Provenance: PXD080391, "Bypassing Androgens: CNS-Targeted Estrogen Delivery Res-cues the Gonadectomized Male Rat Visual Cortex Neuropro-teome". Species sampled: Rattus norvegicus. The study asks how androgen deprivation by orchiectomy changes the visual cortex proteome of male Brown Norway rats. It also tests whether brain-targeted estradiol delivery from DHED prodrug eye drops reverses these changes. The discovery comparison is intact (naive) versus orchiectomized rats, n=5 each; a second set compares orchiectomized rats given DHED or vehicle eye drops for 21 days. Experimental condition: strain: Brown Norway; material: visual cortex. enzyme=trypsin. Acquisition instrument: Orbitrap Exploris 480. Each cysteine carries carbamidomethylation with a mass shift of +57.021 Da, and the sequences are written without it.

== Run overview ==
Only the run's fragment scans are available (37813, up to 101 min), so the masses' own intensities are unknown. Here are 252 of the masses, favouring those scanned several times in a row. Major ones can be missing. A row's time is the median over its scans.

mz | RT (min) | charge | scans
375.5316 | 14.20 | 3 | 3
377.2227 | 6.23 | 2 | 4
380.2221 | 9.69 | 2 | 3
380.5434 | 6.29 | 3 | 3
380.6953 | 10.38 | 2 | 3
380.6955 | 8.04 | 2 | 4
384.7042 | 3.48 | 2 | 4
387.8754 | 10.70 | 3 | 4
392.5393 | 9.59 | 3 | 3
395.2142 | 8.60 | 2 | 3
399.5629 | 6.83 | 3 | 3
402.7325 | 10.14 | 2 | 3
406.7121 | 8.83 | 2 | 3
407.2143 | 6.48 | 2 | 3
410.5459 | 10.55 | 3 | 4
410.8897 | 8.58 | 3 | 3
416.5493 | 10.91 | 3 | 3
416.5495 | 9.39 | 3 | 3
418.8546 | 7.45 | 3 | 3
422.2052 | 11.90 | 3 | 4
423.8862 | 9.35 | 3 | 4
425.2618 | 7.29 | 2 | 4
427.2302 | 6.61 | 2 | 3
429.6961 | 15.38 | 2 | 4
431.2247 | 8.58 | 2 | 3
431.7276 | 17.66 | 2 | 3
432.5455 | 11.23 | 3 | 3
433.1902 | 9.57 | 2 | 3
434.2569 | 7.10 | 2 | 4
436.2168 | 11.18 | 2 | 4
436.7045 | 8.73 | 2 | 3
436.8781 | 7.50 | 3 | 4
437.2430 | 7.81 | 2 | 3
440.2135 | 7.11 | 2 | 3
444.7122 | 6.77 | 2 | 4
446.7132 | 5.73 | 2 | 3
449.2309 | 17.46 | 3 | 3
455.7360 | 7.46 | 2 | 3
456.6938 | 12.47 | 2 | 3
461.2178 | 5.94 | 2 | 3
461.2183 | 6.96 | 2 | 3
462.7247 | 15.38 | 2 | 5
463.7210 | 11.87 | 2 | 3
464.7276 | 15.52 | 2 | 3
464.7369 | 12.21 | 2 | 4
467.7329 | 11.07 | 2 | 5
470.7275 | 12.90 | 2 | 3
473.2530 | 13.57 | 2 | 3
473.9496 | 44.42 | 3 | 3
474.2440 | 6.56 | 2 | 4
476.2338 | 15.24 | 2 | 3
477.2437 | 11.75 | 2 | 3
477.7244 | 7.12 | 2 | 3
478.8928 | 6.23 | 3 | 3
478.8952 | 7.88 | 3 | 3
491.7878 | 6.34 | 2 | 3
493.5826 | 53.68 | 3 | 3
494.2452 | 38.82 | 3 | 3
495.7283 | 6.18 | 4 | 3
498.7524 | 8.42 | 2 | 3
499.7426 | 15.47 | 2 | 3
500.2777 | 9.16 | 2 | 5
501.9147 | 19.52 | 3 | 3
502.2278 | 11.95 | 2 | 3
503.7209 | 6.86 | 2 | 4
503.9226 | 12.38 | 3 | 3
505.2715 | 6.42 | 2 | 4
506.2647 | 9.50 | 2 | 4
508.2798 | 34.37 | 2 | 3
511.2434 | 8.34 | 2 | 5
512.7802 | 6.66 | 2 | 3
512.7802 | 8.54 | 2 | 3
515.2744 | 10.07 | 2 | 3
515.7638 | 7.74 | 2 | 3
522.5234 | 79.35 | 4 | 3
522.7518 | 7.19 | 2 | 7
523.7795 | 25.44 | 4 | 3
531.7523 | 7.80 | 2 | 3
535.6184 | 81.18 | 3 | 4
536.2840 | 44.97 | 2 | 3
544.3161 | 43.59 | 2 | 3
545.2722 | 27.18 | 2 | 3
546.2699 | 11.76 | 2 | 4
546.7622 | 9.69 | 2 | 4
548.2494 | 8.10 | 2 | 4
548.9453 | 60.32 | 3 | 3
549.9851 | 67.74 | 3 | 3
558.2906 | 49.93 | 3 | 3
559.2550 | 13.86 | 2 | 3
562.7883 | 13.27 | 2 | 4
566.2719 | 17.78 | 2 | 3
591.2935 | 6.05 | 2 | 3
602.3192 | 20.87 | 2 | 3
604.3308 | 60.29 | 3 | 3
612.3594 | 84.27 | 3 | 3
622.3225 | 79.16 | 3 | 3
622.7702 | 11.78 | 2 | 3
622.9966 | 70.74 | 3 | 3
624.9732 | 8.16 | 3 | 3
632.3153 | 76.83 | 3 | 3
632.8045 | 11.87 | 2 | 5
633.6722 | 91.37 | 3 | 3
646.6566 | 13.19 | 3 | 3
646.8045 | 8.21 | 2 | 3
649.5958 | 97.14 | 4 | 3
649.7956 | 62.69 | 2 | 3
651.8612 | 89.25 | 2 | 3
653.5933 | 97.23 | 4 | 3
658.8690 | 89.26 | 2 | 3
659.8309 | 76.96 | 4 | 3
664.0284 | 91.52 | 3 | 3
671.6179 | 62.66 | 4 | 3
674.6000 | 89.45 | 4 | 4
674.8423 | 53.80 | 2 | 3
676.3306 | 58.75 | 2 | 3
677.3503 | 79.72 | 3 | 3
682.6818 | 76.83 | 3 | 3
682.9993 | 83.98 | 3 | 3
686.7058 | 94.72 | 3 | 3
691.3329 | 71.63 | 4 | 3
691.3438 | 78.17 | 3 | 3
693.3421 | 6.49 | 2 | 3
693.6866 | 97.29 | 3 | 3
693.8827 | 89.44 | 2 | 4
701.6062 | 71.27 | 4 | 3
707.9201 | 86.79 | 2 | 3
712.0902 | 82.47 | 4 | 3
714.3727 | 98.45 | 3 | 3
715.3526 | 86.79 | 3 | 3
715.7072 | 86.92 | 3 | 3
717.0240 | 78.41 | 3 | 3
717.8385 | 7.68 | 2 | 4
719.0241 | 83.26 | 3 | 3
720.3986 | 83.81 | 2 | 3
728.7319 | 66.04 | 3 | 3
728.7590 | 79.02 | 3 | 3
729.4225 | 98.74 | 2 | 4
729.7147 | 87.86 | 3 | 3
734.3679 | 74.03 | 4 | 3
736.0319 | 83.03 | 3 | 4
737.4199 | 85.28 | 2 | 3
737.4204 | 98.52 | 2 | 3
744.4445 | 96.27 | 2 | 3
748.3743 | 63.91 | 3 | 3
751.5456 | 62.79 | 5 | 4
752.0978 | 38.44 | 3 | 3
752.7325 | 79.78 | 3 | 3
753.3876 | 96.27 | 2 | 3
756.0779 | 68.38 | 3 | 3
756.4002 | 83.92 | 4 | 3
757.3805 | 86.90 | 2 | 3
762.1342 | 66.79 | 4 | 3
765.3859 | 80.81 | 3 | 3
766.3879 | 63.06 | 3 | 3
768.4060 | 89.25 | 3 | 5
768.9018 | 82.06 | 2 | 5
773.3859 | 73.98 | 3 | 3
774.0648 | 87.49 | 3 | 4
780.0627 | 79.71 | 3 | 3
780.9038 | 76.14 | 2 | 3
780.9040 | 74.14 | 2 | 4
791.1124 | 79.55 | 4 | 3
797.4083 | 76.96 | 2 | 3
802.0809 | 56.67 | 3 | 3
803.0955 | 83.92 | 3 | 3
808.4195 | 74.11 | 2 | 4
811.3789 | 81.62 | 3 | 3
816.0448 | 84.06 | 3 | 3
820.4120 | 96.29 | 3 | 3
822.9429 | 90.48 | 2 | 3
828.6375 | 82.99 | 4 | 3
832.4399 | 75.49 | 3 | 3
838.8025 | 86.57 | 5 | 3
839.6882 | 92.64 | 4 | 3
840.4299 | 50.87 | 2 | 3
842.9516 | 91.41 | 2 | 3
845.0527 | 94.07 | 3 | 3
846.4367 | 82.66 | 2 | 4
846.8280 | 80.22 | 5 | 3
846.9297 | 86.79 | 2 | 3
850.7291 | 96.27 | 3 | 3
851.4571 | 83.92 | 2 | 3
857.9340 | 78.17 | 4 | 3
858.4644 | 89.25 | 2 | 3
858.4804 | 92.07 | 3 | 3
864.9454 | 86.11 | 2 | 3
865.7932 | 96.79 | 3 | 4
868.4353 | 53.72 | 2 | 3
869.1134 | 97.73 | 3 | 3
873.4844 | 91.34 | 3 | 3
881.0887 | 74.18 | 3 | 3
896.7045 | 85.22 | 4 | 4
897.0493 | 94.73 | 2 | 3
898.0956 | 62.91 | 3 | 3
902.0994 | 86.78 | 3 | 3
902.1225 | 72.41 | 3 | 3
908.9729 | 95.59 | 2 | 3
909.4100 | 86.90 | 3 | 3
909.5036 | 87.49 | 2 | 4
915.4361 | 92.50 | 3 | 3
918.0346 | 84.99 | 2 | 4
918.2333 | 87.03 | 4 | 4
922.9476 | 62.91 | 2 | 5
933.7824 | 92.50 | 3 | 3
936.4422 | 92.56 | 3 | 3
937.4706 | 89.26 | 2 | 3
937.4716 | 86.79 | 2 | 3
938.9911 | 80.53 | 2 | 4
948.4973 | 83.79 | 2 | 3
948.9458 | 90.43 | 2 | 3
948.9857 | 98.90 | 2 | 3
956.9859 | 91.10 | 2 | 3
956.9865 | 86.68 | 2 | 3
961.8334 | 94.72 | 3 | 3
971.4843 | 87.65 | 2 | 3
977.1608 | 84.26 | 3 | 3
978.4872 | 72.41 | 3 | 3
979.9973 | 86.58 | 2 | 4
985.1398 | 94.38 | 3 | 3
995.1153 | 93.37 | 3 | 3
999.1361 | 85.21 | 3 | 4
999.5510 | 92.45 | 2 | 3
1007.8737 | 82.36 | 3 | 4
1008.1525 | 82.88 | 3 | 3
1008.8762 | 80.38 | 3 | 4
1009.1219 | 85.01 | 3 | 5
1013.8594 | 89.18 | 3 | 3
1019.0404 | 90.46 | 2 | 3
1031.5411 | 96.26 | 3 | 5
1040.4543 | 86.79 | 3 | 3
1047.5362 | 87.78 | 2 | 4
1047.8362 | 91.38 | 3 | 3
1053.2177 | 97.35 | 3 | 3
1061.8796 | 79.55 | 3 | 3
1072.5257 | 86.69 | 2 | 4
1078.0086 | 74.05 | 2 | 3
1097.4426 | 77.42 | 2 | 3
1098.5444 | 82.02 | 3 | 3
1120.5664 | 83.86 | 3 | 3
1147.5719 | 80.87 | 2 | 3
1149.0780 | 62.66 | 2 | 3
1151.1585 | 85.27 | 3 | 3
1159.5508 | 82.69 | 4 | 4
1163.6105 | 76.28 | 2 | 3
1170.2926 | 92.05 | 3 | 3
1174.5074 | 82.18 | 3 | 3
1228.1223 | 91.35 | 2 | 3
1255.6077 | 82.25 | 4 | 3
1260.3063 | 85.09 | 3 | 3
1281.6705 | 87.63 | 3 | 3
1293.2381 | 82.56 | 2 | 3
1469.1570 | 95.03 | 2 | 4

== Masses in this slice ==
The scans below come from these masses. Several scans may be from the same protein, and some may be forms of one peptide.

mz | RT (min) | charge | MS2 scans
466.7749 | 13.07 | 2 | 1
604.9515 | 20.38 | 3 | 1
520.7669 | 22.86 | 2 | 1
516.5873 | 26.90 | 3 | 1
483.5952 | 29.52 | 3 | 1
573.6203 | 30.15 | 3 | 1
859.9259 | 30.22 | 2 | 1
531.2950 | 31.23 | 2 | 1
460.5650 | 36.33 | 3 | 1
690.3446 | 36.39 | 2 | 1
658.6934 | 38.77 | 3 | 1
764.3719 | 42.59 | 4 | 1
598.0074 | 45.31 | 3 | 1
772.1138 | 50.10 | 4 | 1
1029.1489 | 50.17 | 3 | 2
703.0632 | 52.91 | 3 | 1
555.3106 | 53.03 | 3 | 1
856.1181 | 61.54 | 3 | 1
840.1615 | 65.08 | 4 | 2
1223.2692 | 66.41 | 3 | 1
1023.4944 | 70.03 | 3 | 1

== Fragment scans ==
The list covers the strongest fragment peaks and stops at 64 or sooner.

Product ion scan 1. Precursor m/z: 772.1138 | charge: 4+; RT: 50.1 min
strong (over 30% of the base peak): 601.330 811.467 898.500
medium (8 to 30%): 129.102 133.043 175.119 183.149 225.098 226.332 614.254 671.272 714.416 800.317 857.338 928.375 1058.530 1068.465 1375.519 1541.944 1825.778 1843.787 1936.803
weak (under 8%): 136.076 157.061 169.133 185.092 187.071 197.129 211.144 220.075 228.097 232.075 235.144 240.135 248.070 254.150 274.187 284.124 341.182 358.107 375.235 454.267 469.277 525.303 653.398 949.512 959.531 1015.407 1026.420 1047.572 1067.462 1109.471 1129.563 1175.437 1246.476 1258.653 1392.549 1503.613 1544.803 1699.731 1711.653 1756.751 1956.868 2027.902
Peak assignments:
imm(C(cam)) 133.04
int PV-CO 169.13
y1 175.12
int PL-CO 183.15
int SP 185.09
int GE 187.07
int PV 197.13
int PL 211.14
int SC-CO 220.08
b2 225.10
int CA 232.08
int SC 248.07
int PVG 254.15
y2 274.19
int PVGS 341.18
y3 375.24
int EKPV 454.27
int PVGSLA 525.30
y5 601.33
b7 614.25
b8 671.27
y6 714.42
b9 800.32
y7 811.47
b10 857.34
y8 898.50
b11 928.38
b12 1015.41
y9 1058.53
y10 1129.56
b13 1175.44
b14 1246.48
b15 1375.52
b16 1503.61
b18 1699.73
b19 1756.75
b20-H2O 1825.78
b20 1843.79
b21 1956.87
b22 2027.90
Putative peptide: HSSSSGAGEGASCAEKPVGSLACSPLPETVR
Conf.: confident

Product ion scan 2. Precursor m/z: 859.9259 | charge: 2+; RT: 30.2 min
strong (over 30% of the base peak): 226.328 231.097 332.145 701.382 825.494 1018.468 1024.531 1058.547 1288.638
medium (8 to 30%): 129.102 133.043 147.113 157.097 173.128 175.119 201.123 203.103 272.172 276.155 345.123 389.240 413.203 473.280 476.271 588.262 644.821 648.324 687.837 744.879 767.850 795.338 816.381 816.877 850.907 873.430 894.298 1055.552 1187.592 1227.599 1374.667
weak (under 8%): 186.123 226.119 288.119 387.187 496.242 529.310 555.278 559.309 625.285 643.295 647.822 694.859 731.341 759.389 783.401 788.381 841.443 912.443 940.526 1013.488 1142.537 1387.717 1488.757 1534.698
Peak assignments:
y1-H2O 129.10
y1 147.11
int TV-CO 173.13
int GK 186.12
int TV 201.12
a2 203.10
int PQ 226.12
b2 231.10
y2 276.16
int TEG 288.12
b3 332.15
int VTEG 387.19
y3 389.24
b4-H2O 413.20
y4 476.27
int PQSLE 555.28
b6-H2O 643.30
y12²⁺ 644.82
y6 701.38
y14²⁺ 744.88
y8 873.43
b10 1018.47
y10 1058.55
y11 1187.59
y12 1288.64
y13 1387.72
y14 1488.76
Putative peptide: TETVTEGKGDPQSLEK
Conf.: confident

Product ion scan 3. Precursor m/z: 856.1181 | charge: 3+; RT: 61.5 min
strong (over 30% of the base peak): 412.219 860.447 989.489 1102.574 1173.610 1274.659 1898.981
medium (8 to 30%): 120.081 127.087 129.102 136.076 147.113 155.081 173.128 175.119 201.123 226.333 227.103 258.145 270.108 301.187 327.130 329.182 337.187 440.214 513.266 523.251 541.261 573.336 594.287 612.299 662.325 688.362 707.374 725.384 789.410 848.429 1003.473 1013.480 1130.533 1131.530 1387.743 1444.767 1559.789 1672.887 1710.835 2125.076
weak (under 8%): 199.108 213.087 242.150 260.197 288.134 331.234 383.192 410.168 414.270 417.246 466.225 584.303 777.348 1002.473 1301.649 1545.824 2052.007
Peak assignments:
y1-H2O 129.10
y1 147.11
a2 173.13
b2 201.12
int IGA 242.15
b3 258.15
a4 301.19
b4 329.18
y4 417.25
y24³⁺ 789.41
y17 1672.89
y19 1898.98
y21 2125.08
Putative peptide: SIGALPEPEPSASTSQKDLAAVAAQK
Conf.: fairly confident

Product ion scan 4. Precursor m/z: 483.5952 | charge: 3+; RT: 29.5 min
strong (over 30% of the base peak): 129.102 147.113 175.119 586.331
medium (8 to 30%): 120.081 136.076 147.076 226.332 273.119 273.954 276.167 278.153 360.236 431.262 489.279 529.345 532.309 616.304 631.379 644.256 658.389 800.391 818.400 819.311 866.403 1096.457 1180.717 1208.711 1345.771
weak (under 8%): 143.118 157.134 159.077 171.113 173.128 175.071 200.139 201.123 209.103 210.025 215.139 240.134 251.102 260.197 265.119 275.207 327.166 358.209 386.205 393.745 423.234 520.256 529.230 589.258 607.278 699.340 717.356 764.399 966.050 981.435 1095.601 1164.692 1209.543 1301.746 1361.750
Peak assignments:
y1-H2O 129.10
a2 147.08
y1 147.11
b2 175.07
y2 260.20
int TGN 273.12
int TGNI 386.21
y4 431.26
y5 532.31
b6 616.30
y6 631.38
b7-H2O 699.34
b7 717.36
b8-H2O 800.39
b8 818.40
y13 1361.75
Putative peptide: SSGRVETTVTGNIK
Conf.: confident

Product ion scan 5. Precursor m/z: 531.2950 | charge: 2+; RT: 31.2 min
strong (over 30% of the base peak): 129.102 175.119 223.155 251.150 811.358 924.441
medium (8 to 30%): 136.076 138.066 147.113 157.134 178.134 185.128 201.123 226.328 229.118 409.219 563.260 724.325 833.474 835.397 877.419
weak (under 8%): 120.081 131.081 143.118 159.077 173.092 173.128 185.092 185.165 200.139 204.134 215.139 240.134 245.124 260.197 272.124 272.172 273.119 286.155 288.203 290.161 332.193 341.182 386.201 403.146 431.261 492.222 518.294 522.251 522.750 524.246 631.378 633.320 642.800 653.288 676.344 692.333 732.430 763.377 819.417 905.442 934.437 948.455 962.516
Against scan 4, the neutral mass is about 387.19 Da lighter. Shared peaks include that scan's y1, y2, y4 and y6. Shifted by that mass: scan 4's b6 to 229.12 (b2 here).
Peak assignments:
y1-H2O 129.10
y1 147.11
a2 201.12
b2 229.12
y2 260.20
y4 431.26
y6 631.38
y7 732.43
y8 833.47
y9 962.52
Putative peptide: VETTVTGNIK
Conf.: fairly confident
Probable second peptide in the scan: HLSAEDFSR, charge 2, m/z 531.25; its peaks: y1 175.12, b2 251.15, b4 409.22, y4 524.25, b6 653.29, y6 724.33, y7 811.36, y8 924.44

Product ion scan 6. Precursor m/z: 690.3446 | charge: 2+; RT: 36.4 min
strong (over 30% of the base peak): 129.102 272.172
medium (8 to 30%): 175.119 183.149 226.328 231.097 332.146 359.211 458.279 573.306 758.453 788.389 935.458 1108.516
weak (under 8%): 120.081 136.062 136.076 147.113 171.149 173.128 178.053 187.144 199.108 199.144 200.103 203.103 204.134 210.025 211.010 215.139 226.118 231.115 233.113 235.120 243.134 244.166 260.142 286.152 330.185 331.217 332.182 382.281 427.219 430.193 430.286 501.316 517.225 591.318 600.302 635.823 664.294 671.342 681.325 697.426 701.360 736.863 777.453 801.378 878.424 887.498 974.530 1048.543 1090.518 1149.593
Peak assignments:
imm(F) 120.08
y1 175.12
int TL-CO 187.14
a2 203.10
int TL 215.14
b2 231.10
y2 272.17
b3 332.15
b4-H2O 427.22
int GKED 430.19
y6 701.36
y7 788.39
y8 935.46
y9 1048.54
b10 1108.52
y10 1149.59
Putative peptide: TETLFSGKEDPR
Conf.: confident

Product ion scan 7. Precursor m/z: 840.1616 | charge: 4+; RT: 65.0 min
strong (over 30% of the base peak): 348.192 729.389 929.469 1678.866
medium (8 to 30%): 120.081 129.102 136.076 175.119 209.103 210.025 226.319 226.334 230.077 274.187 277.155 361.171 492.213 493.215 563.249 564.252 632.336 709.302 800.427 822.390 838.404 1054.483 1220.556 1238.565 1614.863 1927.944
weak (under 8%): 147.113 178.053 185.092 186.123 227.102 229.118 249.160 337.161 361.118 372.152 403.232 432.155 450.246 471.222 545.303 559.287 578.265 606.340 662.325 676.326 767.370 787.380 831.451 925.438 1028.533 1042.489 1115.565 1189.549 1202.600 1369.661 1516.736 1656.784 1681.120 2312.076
Peak assignments:
imm(F) 120.08
y1 175.12
int PS 185.09
int GK 186.12
b2 209.10
int PE 227.10
int VE 229.12
y2 274.19
b4 337.16
y3 403.23
b5 450.25
y5 545.30
b12²⁺ 578.27
y6 632.34
b14-H2O²⁺ 676.33
y7 729.39
b8 767.37
b16²⁺ 787.38
y8 800.43
b9 838.40
b10 925.44
y9 929.47
y10 1028.53
b11 1054.48
y11 1115.57
y12 1202.60
b13-H2O 1238.57
b14 1369.66
b15 1516.74
y16 1656.78
b19 1927.94
b23-H2O 2312.08
Putative peptide: AHGALTSEASETTLFGKPEPMSSVEAPSAAEVR
Conf.: confident

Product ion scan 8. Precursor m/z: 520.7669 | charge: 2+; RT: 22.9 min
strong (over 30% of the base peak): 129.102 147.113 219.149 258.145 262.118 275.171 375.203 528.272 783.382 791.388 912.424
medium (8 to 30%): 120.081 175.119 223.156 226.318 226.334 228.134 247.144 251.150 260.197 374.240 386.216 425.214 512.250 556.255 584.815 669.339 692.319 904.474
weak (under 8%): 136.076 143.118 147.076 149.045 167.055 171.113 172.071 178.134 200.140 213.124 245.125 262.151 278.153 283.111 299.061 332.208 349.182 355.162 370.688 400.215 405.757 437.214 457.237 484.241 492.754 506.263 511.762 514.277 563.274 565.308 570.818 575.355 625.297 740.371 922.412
Peak assignments:
imm(Y) 136.08
y1 175.12
y2-NH3 245.13
b2 258.15
y2 262.15
b3-NH3 355.16
y3 425.21
p-H2O²⁺ 511.76
p-NH3²⁺ 512.25
y4 556.26
y5 669.34
y6 783.38
y7 912.42
Putative peptide: KENLMYSR
Conf.: fairly confident
Probable second peptide in the scan: HLVEVDSSR, charge 2, m/z 521.27; its peaks: b2 251.15, y3 349.18, y5 563.27, y6 692.32, y7 791.39, y8 904.47

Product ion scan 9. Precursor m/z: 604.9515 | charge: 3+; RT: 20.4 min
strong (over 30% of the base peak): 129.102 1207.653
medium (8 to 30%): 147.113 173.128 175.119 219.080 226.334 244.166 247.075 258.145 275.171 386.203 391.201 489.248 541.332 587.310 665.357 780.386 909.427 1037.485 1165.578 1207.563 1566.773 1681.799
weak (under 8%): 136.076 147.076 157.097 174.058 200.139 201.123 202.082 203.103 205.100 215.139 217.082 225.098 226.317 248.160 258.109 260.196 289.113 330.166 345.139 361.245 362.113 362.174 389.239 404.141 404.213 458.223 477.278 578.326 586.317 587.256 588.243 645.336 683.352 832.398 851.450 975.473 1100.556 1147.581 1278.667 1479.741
Peak assignments:
y1-H2O 129.10
y1 147.11
a2 219.08
b2 247.08
int SNS 289.11
int KQE 386.20
int DSNS 404.14
y4 477.28
y5 578.33
y6 665.36
y12²⁺ 683.35
y7 780.39
y15-H2O²⁺ 832.40
y8 909.43
y9 1037.49
y10 1165.58
y11 1278.67
y13 1479.74
y14 1566.77
y15 1681.80
Putative peptide: MDSNSLKQEDSTSSRK
Conf.: confident

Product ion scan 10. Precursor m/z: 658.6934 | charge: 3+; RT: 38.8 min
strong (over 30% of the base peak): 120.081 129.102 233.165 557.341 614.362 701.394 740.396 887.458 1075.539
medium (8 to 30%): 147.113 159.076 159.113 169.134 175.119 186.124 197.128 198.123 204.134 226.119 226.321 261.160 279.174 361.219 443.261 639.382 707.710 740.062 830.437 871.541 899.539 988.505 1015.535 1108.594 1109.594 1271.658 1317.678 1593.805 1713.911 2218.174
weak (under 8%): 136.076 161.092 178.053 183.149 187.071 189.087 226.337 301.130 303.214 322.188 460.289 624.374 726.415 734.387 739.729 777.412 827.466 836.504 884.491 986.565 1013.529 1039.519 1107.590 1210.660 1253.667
Peak assignments:
imm(F) 120.08
int TG 159.08
int ST-CO 161.09
int PV-CO 169.13
y1 175.12
int GK 186.12
int GE 187.07
int ST 189.09
int PV 197.13
a2 233.17
b2 261.16
y5²⁺ 279.17
y3 361.22
y4-NH3 443.26
y4 460.29
y5 557.34
y6 614.36
y7 701.39
y8 830.44
a8 871.54
y9 887.46
b8 899.54
b9 986.57
y10 988.51
y11 1075.54
y13 1271.66
y17 1713.91
Putative peptide: FLGKKEPVSTGESGPVSVR
Conf.: confident

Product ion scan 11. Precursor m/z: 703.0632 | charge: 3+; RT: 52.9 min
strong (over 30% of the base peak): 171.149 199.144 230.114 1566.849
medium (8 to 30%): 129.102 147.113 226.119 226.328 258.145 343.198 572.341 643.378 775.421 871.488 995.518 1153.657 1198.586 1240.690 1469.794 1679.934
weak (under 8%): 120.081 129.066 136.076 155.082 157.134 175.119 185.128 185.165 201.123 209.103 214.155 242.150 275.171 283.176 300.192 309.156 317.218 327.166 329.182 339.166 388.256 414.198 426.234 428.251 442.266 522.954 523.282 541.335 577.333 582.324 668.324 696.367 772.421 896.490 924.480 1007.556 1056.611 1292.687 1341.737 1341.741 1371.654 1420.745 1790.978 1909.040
Peak assignments:
int GA 129.07
y1-H2O 129.10
y1 147.11
int PG 155.08
a2 171.15
b2 199.14
int VT 201.12
int QL-CO 214.16
int PGA 226.12
int TQ 230.11
int QL 242.15
y2-NH3 258.15
y2 275.17
int PGK 283.18
b3 300.19
int PGAT 327.17
int VTQ 329.18
int TQL 343.20
y3 388.26
int PGATS 414.20
int PSLQ 426.23
b4 428.25
int VTQL 442.27
b5 541.34
y5 572.34
y11²⁺ 577.33
int PGKVEA 582.32
y6 643.38
y7 772.42
y16-NH3²⁺ 775.42
y8 871.49
y10 1056.61
y11 1153.66
y12 1240.69
y13 1341.74
y15 1469.79
y16 1566.85
y17 1679.93
y18-NH3 1790.98
y19 1909.04
Putative peptide: VVTQLPGATSPGKVEAPSLQK
Conf.: confident

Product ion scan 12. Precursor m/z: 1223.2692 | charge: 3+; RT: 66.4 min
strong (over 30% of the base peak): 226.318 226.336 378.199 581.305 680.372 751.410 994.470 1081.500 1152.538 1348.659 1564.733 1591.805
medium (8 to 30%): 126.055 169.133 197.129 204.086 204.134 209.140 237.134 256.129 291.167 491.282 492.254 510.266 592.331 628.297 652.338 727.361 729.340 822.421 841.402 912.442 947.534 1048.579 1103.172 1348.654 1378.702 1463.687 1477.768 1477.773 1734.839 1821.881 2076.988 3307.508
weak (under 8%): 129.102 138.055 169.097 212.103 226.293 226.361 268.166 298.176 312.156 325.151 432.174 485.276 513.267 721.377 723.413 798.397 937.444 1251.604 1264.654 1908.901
Peak assignments:
y1-H2O 129.10
int AP 169.10
int PV-CO 169.13
int PV 197.13
y2 204.13
a2 209.14
int NP 212.10
b2 237.13
int PAS 256.13
int VAP 268.17
y3 291.17
int PVT 298.18
int DPV 312.16
y4 378.20
int TSEN 432.17
y5 491.28
b5-H2O 492.25
b5 510.27
int PASSGI 513.27
b6 581.31
y6 592.33
int PVTSEN 628.30
b7 680.37
y7 721.38
a8 723.41
b8 751.41
y8 822.42
y9 937.44
b10 947.53
y10 994.47
b11 1048.58
y11 1081.50
y12 1152.54
y13 1251.60
b13 1264.65
y14 1348.66
b14 1378.70
y15 1463.69
b15 1477.77
y16 1564.73
b16 1591.81
y18 1734.84
y19 1821.88
y20 1908.90
y22 2076.99
Putative peptide: HVSSVAVAPVTSENVNPASSGITDPVASGDTETLSSGK
Conf.: confident

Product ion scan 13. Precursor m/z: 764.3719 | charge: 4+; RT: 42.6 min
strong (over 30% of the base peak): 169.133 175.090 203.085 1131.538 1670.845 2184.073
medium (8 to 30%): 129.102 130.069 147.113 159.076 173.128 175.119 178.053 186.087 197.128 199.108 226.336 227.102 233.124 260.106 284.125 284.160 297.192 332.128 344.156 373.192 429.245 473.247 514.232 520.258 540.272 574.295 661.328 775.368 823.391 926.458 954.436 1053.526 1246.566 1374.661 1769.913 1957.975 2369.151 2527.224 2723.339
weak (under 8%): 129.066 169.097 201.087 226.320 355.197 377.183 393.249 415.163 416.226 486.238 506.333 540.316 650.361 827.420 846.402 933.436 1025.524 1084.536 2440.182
Peak assignments:
int AG 129.07
int SA 159.08
int PA 169.10
int PV-CO 169.13
a2 175.09
y1 175.12
int GQ 186.09
int PV 197.13
int PT 199.11
int AE 201.09
b2 203.09
int EP 227.10
int PEG 284.13
int PVS 284.16
int PAK 297.19
b3 332.13
int SAGQ 344.16
int PVSA 355.20
int PEGM 415.16
y4 416.23
y5 473.25
int PEGMV 514.23
int PAKKD 540.32
y6 574.30
y7 661.33
y8 775.37
y17-NH3²⁺ 827.42
y9 846.40
y10 933.44
y12 1131.54
y13 1246.57
y14 1374.66
y17 1670.85
y18 1769.91
y20 1957.98
y22 2184.07
y24 2369.15
y25 2440.18
y26 2527.22
y28 2723.34
Putative peptide: MAEPVSAGQPEGMVPAKKDPTSANSTGPSGR
Conf.: confident

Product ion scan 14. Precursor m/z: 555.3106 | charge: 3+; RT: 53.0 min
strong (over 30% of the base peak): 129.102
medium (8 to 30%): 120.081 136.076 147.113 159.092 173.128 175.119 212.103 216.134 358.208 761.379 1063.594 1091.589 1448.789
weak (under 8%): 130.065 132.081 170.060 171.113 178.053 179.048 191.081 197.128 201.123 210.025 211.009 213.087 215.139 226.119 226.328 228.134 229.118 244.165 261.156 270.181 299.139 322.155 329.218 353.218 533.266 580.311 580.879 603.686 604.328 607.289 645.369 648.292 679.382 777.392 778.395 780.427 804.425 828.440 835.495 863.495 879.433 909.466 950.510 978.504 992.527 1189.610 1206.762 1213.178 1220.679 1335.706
Peak assignments:
imm(F) 120.08
y1-H2O 129.10
imm(Y) 136.08
y1 147.11
b2 216.13
y2 261.16
b3 329.22
y3 358.21
b10²⁺ 604.33
y13-NH3²⁺ 780.43
y7 804.43
y10 1220.68
y11 1335.71
y12 1448.79
Putative peptide: SKLDFLRPYSVPNK
Conf.: confident

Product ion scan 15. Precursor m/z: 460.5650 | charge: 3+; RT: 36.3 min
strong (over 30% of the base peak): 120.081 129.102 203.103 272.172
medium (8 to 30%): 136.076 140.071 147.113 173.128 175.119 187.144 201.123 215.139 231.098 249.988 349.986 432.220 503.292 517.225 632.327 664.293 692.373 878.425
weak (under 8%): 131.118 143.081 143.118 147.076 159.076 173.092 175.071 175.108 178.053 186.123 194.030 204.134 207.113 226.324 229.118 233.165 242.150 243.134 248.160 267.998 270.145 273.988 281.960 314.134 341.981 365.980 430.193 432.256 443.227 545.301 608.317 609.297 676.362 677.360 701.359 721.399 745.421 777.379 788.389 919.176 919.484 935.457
Same neutral mass as scan 6, at another charge and at about the same time. Shared peaks include scan 6's b2, y1, y2, y6, y7 and y8.
Peak assignments:
imm(F) 120.08
y1 175.12
a2 203.10
b2 231.10
y2 272.17
b3-H2O 314.13
int GKED 430.19
y6 701.36
y7 788.39
y8 935.46
Putative peptide: TETLFSGKEDPR
Conf.: confident

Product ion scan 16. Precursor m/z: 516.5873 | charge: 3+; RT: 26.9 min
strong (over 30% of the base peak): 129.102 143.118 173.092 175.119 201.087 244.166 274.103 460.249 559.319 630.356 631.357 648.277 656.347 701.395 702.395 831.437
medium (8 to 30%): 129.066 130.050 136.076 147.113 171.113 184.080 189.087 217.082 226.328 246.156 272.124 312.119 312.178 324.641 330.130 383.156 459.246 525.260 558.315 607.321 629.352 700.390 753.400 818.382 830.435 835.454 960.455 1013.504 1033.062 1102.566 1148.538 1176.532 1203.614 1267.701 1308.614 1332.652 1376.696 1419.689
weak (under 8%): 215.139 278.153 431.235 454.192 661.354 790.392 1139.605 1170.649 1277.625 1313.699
Peak assignments:
b2 129.07
y1-H2O 129.10
y1 147.11
y2 244.17
y10 1102.57
y11 1203.61
y12 1332.65
y13 1419.69
Putative peptide: GASETGVRVECSAPK
Conf.: fairly confident
Probable second peptide in the scan: EAEAAVFHR, charge 2, m/z 515.26; its peaks: y1 175.12, b2 201.09, y2 312.18, b3 330.13, y3 459.25, y4 558.32, y5 629.35, y6 700.39

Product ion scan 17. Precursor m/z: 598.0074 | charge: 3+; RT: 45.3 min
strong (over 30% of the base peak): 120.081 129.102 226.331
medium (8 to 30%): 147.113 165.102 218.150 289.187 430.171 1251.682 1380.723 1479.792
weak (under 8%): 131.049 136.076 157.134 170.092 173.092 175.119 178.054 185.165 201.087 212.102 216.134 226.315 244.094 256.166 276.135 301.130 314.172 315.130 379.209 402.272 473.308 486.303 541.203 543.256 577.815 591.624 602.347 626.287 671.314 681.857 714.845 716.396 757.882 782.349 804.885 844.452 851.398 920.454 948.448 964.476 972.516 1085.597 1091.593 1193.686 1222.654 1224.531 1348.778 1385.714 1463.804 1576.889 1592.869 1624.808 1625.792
Relative to scan 14, the neutral mass is about 128.09 Da heavier. The peaks in common include scan 14's b2 and y1. Moved by the same mass: scan 14's y3 to 486.30 (y4 here), y10 to 1348.78 (y11 here), y11 to 1463.80 (y12 here), y12 to 1576.89 (y13 here).
Peak assignments:
imm(F) 120.08
y1-H2O 129.10
imm(Y) 136.08
y1 147.11
b2 216.13
y4 486.30
y11 1348.78
y12 1463.80
y13 1576.89
Putative peptide: SKLDFLRPYSVPNKK
Conf.: fairly confident
Probable second peptide in the scan: FQEYHIQQNEALAAK, charge 3, m/z 597.30; its peaks: y2 218.15, b2 276.14, y3 289.19, y4 402.27, y5 473.31, y7 716.40, y8 844.45, y9 972.52, y10 1085.60, y11 1222.65, y12 1385.71

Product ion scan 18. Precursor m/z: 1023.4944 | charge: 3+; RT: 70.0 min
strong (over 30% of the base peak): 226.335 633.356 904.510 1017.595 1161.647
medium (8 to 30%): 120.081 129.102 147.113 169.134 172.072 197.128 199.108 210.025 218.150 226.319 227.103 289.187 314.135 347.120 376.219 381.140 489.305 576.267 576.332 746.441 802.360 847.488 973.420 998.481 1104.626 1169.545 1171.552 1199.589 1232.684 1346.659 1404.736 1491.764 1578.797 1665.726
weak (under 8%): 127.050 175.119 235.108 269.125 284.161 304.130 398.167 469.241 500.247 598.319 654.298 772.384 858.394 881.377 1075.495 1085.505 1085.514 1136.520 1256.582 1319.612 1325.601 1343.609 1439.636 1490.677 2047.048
Peak assignments:
imm(F) 120.08
y1-H2O 129.10
y1 147.11
int PV-CO 169.13
b2 172.07
int PV 197.13
int PE-CO 199.11
y2 218.15
int PE 227.10
int SF 235.11
b3 269.13
int PVS 284.16
y3 289.19
int PES 314.14
int SSGD 347.12
y4 376.22
b4-NH3 381.14
b4 398.17
y5 489.31
b12-H2O²⁺ 576.27
y6 576.33
y7 633.36
y8 746.44
y9 847.49
b9 858.39
y10 904.51
b10 973.42
y11 1017.60
y12 1104.63
y13 1161.65
b12 1169.55
y14 1232.68
b13 1256.58
b14-H2O 1325.60
b14 1343.61
y16 1404.74
b15 1490.68
y17 1491.76
y18 1578.80
Putative peptide: GNPESSGKTDPVSSFSSGDAGSLGTLGSLSAAK
Conf.: confident

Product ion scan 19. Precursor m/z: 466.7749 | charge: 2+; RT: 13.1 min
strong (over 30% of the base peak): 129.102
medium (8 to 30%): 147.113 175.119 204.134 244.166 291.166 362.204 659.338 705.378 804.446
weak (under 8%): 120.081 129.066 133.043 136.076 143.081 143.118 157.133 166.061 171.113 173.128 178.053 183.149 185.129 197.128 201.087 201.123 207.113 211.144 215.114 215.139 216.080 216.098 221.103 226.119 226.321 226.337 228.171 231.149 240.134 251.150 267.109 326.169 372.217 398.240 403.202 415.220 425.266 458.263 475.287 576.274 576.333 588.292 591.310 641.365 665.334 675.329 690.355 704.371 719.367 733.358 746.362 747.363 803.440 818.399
Peak assignments:
y1-H2O 129.10
y1 147.11
y2 204.13
b2-NH3 211.14
int ASG 216.10
b2 228.17
y3 291.17
y4 362.20
int ETIA 415.22
b4 458.26
y5 475.29
y6 576.33
y7 705.38
y8 804.45
Putative peptide: KVETIASGK
Conf.: confident

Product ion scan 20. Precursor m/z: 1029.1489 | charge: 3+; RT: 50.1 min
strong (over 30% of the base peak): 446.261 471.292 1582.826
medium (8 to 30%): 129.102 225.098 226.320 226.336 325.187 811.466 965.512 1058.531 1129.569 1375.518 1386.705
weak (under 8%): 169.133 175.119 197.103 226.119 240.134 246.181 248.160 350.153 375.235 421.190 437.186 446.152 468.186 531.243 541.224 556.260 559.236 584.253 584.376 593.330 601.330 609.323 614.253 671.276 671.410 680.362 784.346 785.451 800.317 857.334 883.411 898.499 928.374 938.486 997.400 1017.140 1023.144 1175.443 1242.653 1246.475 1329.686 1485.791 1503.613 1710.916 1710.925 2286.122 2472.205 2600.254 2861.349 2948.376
The same neutral mass as scan 1, in a different charge state and at about the same time. Shared peaks include scan 1's b16, y1, y3, y5, y7, y8, y9 and y10.
Peak assignments:
y1 175.12
a2 197.10
b2 225.10
y3 375.24
b5-H2O 468.19
y5 601.33
b7 614.25
b8 671.28
b9 800.32
y7 811.47
b10 857.33
y8 898.50
b11 928.37
b12-H2O 997.40
p-H2O³⁺ 1023.14
y9 1058.53
y10 1129.57
b13 1175.44
y11 1242.65
b14 1246.48
y12 1329.69
b15 1375.52
y13 1386.71
b16 1503.61
y15 1582.83
y16 1710.93
y22 2286.12
y24 2472.21
y26 2600.25
y29 2861.35
y30 2948.38
Putative peptide: HSSSSGAGEGASCAEKPVGSLACSPLPETVR
Conf.: confident

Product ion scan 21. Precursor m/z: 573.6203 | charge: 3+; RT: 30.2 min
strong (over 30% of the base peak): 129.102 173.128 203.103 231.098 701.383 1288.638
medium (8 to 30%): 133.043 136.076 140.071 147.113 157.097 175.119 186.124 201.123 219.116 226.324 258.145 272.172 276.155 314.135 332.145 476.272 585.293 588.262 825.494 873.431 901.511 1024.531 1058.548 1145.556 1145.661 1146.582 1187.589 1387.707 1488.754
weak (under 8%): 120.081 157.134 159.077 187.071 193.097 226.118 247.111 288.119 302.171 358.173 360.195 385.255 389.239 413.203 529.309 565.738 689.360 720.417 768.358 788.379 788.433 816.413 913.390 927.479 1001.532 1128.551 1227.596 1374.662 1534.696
Same neutral mass as scan 2, at another charge and at about the same time. The peaks in common include that scan's y4, y6, y8, y10, y11, y12, y13 and y14.
Peak assignments:
y1-H2O 129.10
y1 147.11
int EG-CO 159.08
int TV-CO 173.13
int GK 186.12
int EG 187.07
int TV 201.12
a2 203.10
int PQ 226.12
b2 231.10
y2-H2O 258.15
y2 276.16
int TEG 288.12
int TVT 302.17
b3-H2O 314.14
b3 332.15
int GKGD 358.17
y3 389.24
b4-H2O 413.20
y4 476.27
y11-H2O²⁺ 585.29
y6 701.38
y7 816.41
y8 873.43
y9 1001.53
y10 1058.55
y11 1187.59
y12 1288.64
y13 1387.71
y14 1488.75
Putative peptide: TETVTEGKGDPQSLEK
Conf.: confident

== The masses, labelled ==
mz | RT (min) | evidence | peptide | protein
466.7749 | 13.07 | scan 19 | KVETIASGK | Gprin1
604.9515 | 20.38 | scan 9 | MDSNSLKQEDSTSSRK | Gprin1
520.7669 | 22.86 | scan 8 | KENLMYSR | Gprin1
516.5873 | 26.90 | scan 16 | GASETGVRVECSAPK | Gprin1
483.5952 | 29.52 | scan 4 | SSGRVETTVTGNIK | Gprin1
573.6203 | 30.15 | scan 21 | TETVTEGKGDPQSLEK | Gprin1
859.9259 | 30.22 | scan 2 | TETVTEGKGDPQSLEK | Gprin1
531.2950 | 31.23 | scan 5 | VETTVTGNIK | Gprin1
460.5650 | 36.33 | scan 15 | TETLFSGKEDPR | Gprin1
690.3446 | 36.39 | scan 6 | TETLFSGKEDPR | Gprin1
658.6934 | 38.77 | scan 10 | FLGKKEPVSTGESGPVSVR | Gprin1
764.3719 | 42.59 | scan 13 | MAEPVSAGQPEGMVPAKKDPTSANSTGPSGR | Gprin1
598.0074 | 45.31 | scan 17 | SKLDFLRPYSVPNKK | Psmb7
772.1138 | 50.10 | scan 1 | HSSSSGAGEGASCAEKPVGSLACSPLPETVR | Gprin1
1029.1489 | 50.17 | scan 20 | HSSSSGAGEGASCAEKPVGSLACSPLPETVR | Gprin1
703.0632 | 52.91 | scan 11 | VVTQLPGATSPGKVEAPSLQK | Gprin1
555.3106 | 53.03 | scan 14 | SKLDFLRPYSVPNK | Psmb7
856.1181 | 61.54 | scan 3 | SIGALPEPEPSASTSQKDLAAVAAQK | Gprin1
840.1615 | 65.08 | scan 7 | AHGALTSEASETTLFGKPEPMSSVEAPSAAEVR | Gprin1
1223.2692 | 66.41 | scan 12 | HVSSVAVAPVTSENVNPASSGITDPVASGDTETLSSGK | Gprin1
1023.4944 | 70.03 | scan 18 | GNPESSGKTDPVSSFSSGDAGSLGTLGSLSAAK | Gprin1

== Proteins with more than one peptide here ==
- Scans 1, 2, 3, 4, 5, 6, 7, 8, 9, 10, 11, 12, 13, 15, 16, 18, 19, 20 and 21: 16 peptides of G protein-regulated inducer of neurite outgrowth 1 (Gprin1, A0A8I6AJM0). These scans cover residues 29-92, 100-115, 140-154, 187-195, 200-207, 251-288, 293-342, 375-400, 405-453, 549-569 and 649-674 of its 914 residues.
- Scans 14 and 17: 2 peptides of Proteasome subunit beta type-7 (Psmb7, Q9JHW0). These scans cover residues 224-238 of its 277 residues.